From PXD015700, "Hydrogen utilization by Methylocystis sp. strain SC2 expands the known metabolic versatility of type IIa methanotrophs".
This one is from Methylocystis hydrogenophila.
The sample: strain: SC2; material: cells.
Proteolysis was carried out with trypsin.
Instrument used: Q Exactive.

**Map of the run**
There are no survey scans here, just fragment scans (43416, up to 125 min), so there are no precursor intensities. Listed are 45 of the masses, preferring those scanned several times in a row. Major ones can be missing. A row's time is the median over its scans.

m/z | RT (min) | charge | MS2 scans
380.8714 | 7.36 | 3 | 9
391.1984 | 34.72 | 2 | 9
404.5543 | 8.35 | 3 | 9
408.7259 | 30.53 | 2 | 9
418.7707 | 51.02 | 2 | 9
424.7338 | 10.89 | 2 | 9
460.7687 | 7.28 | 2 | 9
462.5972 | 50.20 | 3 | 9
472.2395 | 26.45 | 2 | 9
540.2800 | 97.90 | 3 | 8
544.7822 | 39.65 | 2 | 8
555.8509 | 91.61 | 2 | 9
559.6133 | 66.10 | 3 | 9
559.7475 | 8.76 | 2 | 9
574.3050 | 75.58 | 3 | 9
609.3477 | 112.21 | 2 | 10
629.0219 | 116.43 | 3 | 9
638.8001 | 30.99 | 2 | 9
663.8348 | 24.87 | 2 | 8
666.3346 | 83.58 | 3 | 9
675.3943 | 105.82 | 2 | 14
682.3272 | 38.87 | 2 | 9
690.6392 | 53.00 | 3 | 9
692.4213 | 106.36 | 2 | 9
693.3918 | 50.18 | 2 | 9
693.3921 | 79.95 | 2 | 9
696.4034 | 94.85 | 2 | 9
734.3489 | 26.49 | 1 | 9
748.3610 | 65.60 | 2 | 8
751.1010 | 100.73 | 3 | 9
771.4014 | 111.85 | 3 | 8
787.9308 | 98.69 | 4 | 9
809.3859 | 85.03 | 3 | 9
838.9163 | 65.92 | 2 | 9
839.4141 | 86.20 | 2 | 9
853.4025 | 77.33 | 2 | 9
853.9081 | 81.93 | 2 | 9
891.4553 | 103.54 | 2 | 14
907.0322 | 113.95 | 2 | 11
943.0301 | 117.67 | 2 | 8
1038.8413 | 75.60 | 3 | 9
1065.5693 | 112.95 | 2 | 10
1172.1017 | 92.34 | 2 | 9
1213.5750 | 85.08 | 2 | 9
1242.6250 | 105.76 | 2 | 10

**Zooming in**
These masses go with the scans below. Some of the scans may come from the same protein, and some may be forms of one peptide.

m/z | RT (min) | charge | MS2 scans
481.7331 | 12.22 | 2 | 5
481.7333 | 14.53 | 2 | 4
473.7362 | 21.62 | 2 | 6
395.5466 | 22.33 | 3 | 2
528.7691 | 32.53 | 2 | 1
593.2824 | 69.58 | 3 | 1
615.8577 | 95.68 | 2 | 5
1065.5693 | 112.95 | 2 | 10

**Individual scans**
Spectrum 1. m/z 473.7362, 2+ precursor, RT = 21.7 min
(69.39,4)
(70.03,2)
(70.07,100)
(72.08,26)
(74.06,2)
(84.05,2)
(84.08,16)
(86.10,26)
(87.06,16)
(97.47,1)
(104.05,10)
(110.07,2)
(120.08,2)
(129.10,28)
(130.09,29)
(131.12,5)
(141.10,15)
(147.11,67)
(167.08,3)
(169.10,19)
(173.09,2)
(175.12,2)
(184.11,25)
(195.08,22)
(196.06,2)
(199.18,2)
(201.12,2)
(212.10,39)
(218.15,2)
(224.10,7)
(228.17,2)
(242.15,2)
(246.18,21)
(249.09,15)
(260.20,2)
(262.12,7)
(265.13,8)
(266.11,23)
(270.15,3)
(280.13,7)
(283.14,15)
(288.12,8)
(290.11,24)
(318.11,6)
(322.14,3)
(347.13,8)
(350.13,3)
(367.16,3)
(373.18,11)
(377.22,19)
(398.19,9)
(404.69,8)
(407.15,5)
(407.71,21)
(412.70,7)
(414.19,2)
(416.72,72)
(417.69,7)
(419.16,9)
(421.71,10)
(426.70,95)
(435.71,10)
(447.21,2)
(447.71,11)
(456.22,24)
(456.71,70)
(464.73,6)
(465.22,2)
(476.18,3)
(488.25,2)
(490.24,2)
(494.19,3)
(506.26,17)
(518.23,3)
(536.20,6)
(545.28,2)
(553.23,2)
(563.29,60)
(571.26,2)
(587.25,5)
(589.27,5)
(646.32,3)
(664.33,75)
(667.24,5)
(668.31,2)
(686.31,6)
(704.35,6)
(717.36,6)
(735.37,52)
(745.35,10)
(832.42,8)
Best hit: NPATGEMVK (0.99)
Peak identities: 70.07 immonium P; 72.08 immonium V; 74.06 immonium T; 84.05 immonium E-18; 84.08 immonium K-17; 87.06 a1; 104.05 immonium M; 129.10 y1-18; 130.09 y1-17; 141.10 internal PA-28; 147.11 y1; 169.10 internal PA; 173.09 internal AT; 184.11 a2; 195.08 b2-17; 212.10 b2; 228.17 y2-18; 246.18 y2; 265.13 b3-18; 266.11 b3-17; 270.15 internal PAT; 283.14 b3; 288.12 internal TGE; 318.11 internal GEM; 367.16 b4-17; 377.22 y3; 407.71 y8-18^2+; 416.72 y8^2+; 419.16 internal TGEM; 464.73 precursor-18^2+; 465.22 precursor-17^2+; 488.25 y4-18; 506.26 y4; 545.28 y5-18; 563.29 y5; 587.25 internal PATGEM; 646.32 y6-18; 664.33 y6; 717.36 y7-18; 735.37 y7; 832.42 y8

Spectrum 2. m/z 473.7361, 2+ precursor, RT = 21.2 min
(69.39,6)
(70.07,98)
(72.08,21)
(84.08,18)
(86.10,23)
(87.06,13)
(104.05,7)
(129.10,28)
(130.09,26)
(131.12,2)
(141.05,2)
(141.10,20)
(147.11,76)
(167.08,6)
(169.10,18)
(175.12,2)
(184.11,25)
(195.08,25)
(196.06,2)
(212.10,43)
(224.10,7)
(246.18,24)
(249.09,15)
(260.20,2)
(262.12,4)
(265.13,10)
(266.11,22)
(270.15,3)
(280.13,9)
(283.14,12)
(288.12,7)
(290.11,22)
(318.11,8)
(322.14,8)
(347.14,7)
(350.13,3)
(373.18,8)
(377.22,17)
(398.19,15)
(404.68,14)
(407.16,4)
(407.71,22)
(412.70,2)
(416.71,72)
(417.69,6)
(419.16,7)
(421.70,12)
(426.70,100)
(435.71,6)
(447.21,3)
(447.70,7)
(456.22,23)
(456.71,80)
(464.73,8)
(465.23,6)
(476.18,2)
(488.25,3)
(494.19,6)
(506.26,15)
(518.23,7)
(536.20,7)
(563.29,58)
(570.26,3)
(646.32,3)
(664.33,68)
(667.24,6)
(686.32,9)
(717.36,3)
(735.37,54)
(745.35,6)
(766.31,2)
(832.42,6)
Same precursor as scan 1. The peaks in common include that scan's y2, y3, y4, y5, y6, y7, y8 and y8^2+.
Best hit: NPATGEMVK (0.99)
Peak identities: 70.07 immonium P; 72.08 immonium V; 84.08 immonium K-17; 87.06 a1; 104.05 immonium M; 129.10 y1-18; 130.09 y1-17; 141.10 internal PA-28; 147.11 y1; 169.10 internal PA; 184.11 a2; 195.08 b2-17; 212.10 b2; 246.18 y2; 265.13 b3-18; 266.11 b3-17; 270.15 internal PAT; 283.14 b3; 288.12 internal TGE; 318.11 internal GEM; 377.22 y3; 407.71 y8-18^2+; 416.71 y8^2+; 419.16 internal TGEM; 464.73 precursor-18^2+; 465.23 precursor-17^2+; 488.25 y4-18; 506.26 y4; 563.29 y5; 646.32 y6-18; 664.33 y6; 717.36 y7-18; 735.37 y7; 832.42 y8

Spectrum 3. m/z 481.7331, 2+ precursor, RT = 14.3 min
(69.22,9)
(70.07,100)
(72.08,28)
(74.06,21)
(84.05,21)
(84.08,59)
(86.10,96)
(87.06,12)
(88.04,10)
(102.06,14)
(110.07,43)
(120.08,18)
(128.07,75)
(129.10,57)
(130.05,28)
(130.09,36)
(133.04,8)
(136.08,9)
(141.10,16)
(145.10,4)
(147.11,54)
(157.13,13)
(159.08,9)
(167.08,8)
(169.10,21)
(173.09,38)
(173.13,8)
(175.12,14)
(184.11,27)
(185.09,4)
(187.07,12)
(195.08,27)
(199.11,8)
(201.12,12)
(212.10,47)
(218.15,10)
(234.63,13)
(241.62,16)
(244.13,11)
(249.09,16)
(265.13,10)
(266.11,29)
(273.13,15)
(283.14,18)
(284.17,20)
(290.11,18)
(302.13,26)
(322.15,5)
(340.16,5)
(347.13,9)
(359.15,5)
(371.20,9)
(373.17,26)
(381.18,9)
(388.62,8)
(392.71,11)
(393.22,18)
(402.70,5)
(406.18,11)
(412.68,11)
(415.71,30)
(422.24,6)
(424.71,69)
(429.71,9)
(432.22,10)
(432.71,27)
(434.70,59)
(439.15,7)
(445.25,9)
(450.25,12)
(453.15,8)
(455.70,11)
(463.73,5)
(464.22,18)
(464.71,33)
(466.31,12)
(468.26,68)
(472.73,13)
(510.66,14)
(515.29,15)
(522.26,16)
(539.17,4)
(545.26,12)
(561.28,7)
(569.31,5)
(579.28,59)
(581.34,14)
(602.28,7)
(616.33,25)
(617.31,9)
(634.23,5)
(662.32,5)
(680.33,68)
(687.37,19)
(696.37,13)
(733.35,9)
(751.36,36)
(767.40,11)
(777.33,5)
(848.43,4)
Relative to scan 1, the neutral mass is about 15.99 Da heavier. The peaks in common include scan 1's b2, b3 and y1. Shifted by that mass: that scan's y3 to 393.22, y4 to 522.26, y5 to 579.28, y6 to 680.33, y7 to 751.36.
Best hit: NPATGEM[+15.9949]VK (0.99)
Peak identities: 70.07 immonium P; 72.08 immonium V; 74.06 immonium T; 84.05 immonium E-18; 84.08 immonium K-17; 87.06 a1; 102.06 immonium E; 129.10 y1-18; 130.09 y1-17; 147.11 y1; 184.11 a2; 195.08 b2-17; 212.10 b2; 265.13 b3-18; 266.11 b3-17; 283.14 b3; 359.15 internal ATGE; 392.71 y8-64^2+; 393.22 y3; 415.71 y8-18^2+; 424.71 y8^2+; 472.73 precursor-18^2+; 515.29 y5-64; 522.26 y4; 561.28 y5-18; 579.28 y5; 616.33 y6-64; 662.32 y6-18; 680.33 y6; 687.37 y7-64; 733.35 y7-18; 751.36 y7

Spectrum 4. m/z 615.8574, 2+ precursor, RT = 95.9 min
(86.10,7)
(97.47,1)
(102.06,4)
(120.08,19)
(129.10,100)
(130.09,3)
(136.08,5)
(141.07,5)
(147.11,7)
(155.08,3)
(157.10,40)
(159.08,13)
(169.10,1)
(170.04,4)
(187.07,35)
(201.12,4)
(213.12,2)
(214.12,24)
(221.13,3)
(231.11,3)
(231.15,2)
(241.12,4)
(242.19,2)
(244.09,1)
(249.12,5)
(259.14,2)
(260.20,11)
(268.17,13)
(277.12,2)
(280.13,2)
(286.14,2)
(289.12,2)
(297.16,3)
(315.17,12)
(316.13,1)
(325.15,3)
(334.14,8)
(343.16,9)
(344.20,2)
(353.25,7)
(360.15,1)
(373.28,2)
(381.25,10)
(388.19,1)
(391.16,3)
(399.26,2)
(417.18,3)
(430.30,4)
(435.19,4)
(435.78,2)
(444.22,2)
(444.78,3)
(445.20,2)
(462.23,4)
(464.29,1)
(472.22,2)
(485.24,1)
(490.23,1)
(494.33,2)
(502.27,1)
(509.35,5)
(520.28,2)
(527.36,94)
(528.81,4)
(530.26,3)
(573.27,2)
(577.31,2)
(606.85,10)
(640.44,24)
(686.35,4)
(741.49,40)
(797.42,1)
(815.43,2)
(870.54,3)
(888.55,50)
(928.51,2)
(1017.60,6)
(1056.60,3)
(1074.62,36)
Best hit: GVGEFTLPGLLK (0.99)
Peak identities: 86.10 immonium L/I; 102.06 immonium E; 120.08 immonium F; 129.10 a2; 130.09 y1-17; 147.11 y1; 155.08 internal PG; 157.10 b2; 159.08 internal GE-28; 187.07 internal GE; 214.12 b3; 221.13 internal FT-28; 231.11 internal FT-18; 242.19 y2-18; 249.12 internal FT; 260.20 y2; 268.17 internal LPG; 277.12 internal EF; 286.14 internal VGE; 315.17 a4; 316.13 internal GEF-18; 325.15 b4-18; 334.14 internal GEF; 343.16 b4; 373.28 y3; 381.25 internal LPGL; 430.30 y4; 435.19 internal GEFT; 435.78 y8-18^2+; 444.78 y8^2+; 462.23 a5; 472.22 b5-18; 490.23 b5; 527.36 y5; 528.81 y10-18^2+; 573.27 b6-18; 606.85 precursor-18^2+; 640.44 y6; 686.35 b7-18; 741.49 y7; 870.54 y8-18; 888.55 y8; 1017.60 y9; 1056.60 y10-18; 1074.62 y10

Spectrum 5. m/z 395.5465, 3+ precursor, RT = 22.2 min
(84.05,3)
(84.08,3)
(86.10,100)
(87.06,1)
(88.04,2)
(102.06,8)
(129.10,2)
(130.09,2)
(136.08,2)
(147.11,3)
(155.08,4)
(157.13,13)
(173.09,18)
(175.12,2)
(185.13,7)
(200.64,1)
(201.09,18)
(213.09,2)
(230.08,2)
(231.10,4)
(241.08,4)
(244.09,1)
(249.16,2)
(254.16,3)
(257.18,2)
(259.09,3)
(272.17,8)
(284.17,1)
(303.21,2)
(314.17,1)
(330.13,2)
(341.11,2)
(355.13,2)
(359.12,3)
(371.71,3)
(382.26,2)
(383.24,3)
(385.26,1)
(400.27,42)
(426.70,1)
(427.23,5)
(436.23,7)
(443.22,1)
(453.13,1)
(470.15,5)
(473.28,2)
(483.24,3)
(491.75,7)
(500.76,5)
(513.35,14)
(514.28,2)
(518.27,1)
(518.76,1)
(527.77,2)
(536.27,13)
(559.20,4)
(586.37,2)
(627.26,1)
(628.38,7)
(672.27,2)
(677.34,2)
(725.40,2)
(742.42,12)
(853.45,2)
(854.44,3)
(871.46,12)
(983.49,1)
Best hit: IAEENDIPRK (0.99)
Peak identities: 84.05 immonium E-18; 84.08 immonium K-17; 86.10 immonium L/I; 87.06 immonium N; 88.04 immonium D; 102.06 immonium E; 129.10 y1-18; 130.09 y1-17; 147.11 y1; 157.13 a2; 173.09 internal AE-28; 185.13 b2; 200.64 y3^2+; 201.09 internal AE; 230.08 internal ND; 231.10 internal EE-28; 241.08 internal EE-18; 244.09 internal EN; 254.16 internal PR; 257.18 y4^2+; 259.09 internal EE; 303.21 y2; 314.17 b3; 330.13 internal AEE; 341.11 internal END-18; 359.12 internal END; 371.71 y6^2+; 382.26 y3-18; 383.24 y3-17; 400.27 y3; 427.23 y7-18^2+; 436.23 y7^2+; 443.22 b4; 491.75 y8-18^2+; 500.76 y8^2+; 513.35 y4; 527.77 y9-17^2+; 536.27 y9^2+; 628.38 y5; 725.40 y6-17; 742.42 y6; 853.45 y7-18; 854.44 y7-17; 871.46 y7

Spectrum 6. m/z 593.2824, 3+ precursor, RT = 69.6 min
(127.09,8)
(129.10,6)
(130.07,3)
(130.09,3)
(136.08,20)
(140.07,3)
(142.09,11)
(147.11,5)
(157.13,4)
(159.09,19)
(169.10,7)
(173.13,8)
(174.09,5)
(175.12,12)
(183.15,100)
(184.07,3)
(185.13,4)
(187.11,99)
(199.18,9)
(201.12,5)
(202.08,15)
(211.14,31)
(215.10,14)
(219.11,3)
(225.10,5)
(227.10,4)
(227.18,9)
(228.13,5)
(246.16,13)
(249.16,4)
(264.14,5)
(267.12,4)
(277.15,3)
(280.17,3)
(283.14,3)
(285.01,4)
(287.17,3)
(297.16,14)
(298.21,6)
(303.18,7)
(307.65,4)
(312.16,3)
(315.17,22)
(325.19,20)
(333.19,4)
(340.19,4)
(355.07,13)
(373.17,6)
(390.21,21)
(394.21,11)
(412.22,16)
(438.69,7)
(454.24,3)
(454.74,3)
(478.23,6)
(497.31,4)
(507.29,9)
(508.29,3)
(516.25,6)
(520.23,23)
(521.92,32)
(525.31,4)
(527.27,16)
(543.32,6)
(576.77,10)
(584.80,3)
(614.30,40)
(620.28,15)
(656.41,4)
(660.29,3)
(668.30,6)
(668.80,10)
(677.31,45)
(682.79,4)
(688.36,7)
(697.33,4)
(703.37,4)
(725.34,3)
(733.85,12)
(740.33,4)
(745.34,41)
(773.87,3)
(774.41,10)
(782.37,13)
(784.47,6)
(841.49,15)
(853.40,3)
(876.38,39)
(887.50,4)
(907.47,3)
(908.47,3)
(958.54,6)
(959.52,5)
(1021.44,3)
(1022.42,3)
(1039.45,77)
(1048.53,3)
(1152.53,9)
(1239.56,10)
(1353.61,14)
Best hit: not identified

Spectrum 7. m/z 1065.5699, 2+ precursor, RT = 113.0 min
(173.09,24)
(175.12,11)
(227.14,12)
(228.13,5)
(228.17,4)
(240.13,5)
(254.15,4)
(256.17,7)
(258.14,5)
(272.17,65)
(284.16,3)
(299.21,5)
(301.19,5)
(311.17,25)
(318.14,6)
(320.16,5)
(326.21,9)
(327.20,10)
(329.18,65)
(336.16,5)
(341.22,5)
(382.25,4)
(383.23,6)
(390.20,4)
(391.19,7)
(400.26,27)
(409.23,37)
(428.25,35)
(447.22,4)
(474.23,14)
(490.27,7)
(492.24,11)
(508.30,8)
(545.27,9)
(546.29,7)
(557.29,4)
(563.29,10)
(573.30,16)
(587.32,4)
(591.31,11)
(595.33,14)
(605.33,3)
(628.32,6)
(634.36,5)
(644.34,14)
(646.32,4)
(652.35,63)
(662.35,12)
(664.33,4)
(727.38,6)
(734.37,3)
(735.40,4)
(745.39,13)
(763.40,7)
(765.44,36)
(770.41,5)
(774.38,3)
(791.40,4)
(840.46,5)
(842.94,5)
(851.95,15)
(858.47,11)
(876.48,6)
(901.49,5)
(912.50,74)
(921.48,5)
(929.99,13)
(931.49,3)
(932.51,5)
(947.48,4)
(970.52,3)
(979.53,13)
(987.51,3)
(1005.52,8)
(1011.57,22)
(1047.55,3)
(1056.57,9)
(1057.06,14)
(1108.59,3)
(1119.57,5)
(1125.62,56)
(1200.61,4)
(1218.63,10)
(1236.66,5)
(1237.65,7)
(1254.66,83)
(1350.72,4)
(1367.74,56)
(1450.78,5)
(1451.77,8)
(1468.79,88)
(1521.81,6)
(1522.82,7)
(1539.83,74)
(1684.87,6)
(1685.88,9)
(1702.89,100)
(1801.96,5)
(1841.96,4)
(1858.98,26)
Best hit: TAVGVYATLENVFLGSVHPR (0.99)
Peak identities: 173.09 b2; 175.12 y1; 228.13 internal AVG; 240.13 internal LGS-18; 254.15 b3-18; 256.17 internal VGV; 258.14 internal LGS; 272.17 y2; 301.19 a4; 311.17 b4-18; 318.14 internal YAT-18; 320.16 internal GVY; 327.20 internal AVGV; 329.18 b4; 336.16 internal YAT; 400.26 a5; 409.23 y3; 428.25 b5; 508.30 y4; 573.30 b6-18; 591.31 b6; 595.33 y5; 634.36 a7; 644.34 b7-18; 652.35 y6; 662.35 b7; 735.40 a8; 745.39 b8-18; 763.40 b8; 765.44 y7; 770.41 y14^2+; 842.94 y15-18^2+; 851.95 y15^2+; 858.47 b9-18; 876.48 b9; 901.49 y16^2+; 912.50 y8; 921.48 b18-17^2+; 929.99 b18^2+; 970.52 y18-18^2+; 979.53 y18^2+; 987.51 b10-18; 1005.52 b10; 1011.57 y9; 1056.57 precursor-18^2+; 1057.06 precursor-17^2+; 1108.59 y10-17; 1119.57 b11; 1125.62 y10; 1218.63 b12; 1236.66 y11-18; 1254.66 y11; 1350.72 y12-17; 1367.74 y12; 1450.78 y13-18; 1451.77 y13-17; 1468.79 y13; 1521.81 y14-18; 1522.82 y14-18 iso1; 1539.83 y14; 1684.87 y15-18; 1685.88 y15-17; 1702.89 y15; 1801.96 y16; 1841.96 b18-17; 1858.98 b18

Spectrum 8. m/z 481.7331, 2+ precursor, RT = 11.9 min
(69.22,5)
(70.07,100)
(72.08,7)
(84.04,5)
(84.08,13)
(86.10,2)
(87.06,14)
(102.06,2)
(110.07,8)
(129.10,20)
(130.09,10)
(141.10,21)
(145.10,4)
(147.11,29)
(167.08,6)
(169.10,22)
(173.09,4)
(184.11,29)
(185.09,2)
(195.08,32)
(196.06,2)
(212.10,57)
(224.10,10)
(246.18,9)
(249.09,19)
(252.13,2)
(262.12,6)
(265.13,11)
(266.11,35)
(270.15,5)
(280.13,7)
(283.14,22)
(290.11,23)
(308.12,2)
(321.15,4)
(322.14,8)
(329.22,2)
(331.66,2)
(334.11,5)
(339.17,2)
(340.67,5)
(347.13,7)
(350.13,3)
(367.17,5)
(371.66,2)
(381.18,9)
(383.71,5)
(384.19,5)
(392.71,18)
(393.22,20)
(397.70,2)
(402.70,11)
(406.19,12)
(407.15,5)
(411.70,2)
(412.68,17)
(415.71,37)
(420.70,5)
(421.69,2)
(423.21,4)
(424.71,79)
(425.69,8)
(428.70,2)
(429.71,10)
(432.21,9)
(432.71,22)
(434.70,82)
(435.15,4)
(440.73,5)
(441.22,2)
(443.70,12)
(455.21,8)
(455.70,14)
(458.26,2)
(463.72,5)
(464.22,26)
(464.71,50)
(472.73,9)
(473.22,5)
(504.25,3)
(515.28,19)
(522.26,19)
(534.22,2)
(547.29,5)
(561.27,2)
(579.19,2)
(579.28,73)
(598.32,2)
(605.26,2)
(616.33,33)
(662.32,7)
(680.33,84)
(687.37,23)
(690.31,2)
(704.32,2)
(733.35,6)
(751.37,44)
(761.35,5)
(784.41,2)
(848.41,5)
The same precursor as scan 3, but 2 min earlier. The peaks in common include that scan's b3, y1, y3, y4, y5, y6, y7 and y8^2+.
Best hit: NPATGEM[+15.9949]VK (0.99)
Peak identities: 70.07 immonium P; 72.08 immonium V; 84.04 immonium E-18; 84.08 immonium K-17; 87.06 a1; 102.06 immonium E; 129.10 y1-18; 130.09 y1-17; 141.10 internal PA-28; 145.10 internal AT-28; 147.11 y1; 169.10 internal PA; 173.09 internal AT; 184.11 a2; 195.08 b2-17; 212.10 b2; 246.18 y2; 252.13 internal PAT-18; 265.13 b3-18; 266.11 b3-17; 270.15 internal PAT; 283.14 b3; 329.22 y3-64; 331.66 y6-18^2+; 334.11 internal GEM[+15.9949]; 340.67 y6^2+; 384.19 b4; 392.71 y8-64^2+; 393.22 y3; 415.71 y8-18^2+; 424.71 y8^2+; 435.15 internal TGEM[+15.9949]; 458.26 y4-64; 472.73 precursor-18^2+; 473.22 precursor-17^2+; 504.25 y4-18; 515.28 y5-64; 522.26 y4; 561.27 y5-18; 579.28 y5; 616.33 y6-64; 662.32 y6-18; 680.33 y6; 687.37 y7-64; 733.35 y7-18; 751.37 y7; 848.41 y8

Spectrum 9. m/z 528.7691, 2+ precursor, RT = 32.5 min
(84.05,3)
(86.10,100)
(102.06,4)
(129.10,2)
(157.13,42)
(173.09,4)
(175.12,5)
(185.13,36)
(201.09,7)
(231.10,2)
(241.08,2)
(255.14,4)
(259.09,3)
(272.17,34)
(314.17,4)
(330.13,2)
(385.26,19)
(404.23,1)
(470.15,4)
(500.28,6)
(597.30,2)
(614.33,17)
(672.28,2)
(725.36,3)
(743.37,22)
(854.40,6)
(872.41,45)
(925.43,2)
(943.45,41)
Relative to scan 5, the neutral mass is about 128.09 Da lighter. Recurring here: scan 5's b2 and b3. Shifted by that mass: that scan's y2 to 175.12 (y1 here), y3 to 272.17 (y2 here), y4 to 385.26 (y3 here), y5 to 500.28 (y4 here), y6 to 614.33 (y5 here).
Best hit: IAEENDIPR (0.99)
Peak identities: 84.05 immonium E-18; 86.10 immonium L/I; 102.06 immonium E; 157.13 a2; 173.09 internal AE-28; 175.12 y1; 185.13 b2; 201.09 internal AE; 231.10 internal EE-28; 241.08 internal EE-18; 255.14 y2-17; 259.09 internal EE; 272.17 y2; 314.17 b3; 330.13 internal AEE; 385.26 y3; 500.28 y4; 597.30 y5-17; 614.33 y5; 672.28 b6; 725.36 y6-18; 743.37 y6; 854.40 y7-18; 872.41 y7; 925.43 y8-18; 943.45 y8

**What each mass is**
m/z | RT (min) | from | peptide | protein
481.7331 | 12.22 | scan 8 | NPATGEM[+15.9949]VK | DNA-binding protein (A0ABX6EJP5)
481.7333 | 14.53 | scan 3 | NPATGEM[+15.9949]VK | DNA-binding protein (A0ABX6EJP5)
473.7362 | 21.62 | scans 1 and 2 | NPATGEMVK | DNA-binding protein (A0ABX6EJP5)
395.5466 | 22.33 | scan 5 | IAEENDIPRK | DNA-binding protein (A0ABX6EJP5)
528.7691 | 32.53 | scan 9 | IAEENDIPR | DNA-binding protein (A0ABX6EJP5)
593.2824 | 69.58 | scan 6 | not assigned | -
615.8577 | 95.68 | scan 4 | GVGEFTLPGLLK | DNA-binding protein (A0ABX6EJP5)
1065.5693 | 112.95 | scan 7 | TAVGVYATLENVFLGSVHPR | DNA-binding protein (A0ABX6EJP5)

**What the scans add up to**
- Scans 1, 2, 3, 4, 5, 7, 8 and 9: 5 peptides of DNA-binding protein (F7D13_12680, A0ABX6EJP5, Methylocystis rosea). These scans cover residues 38-79 and 96-104 of its 128 residues.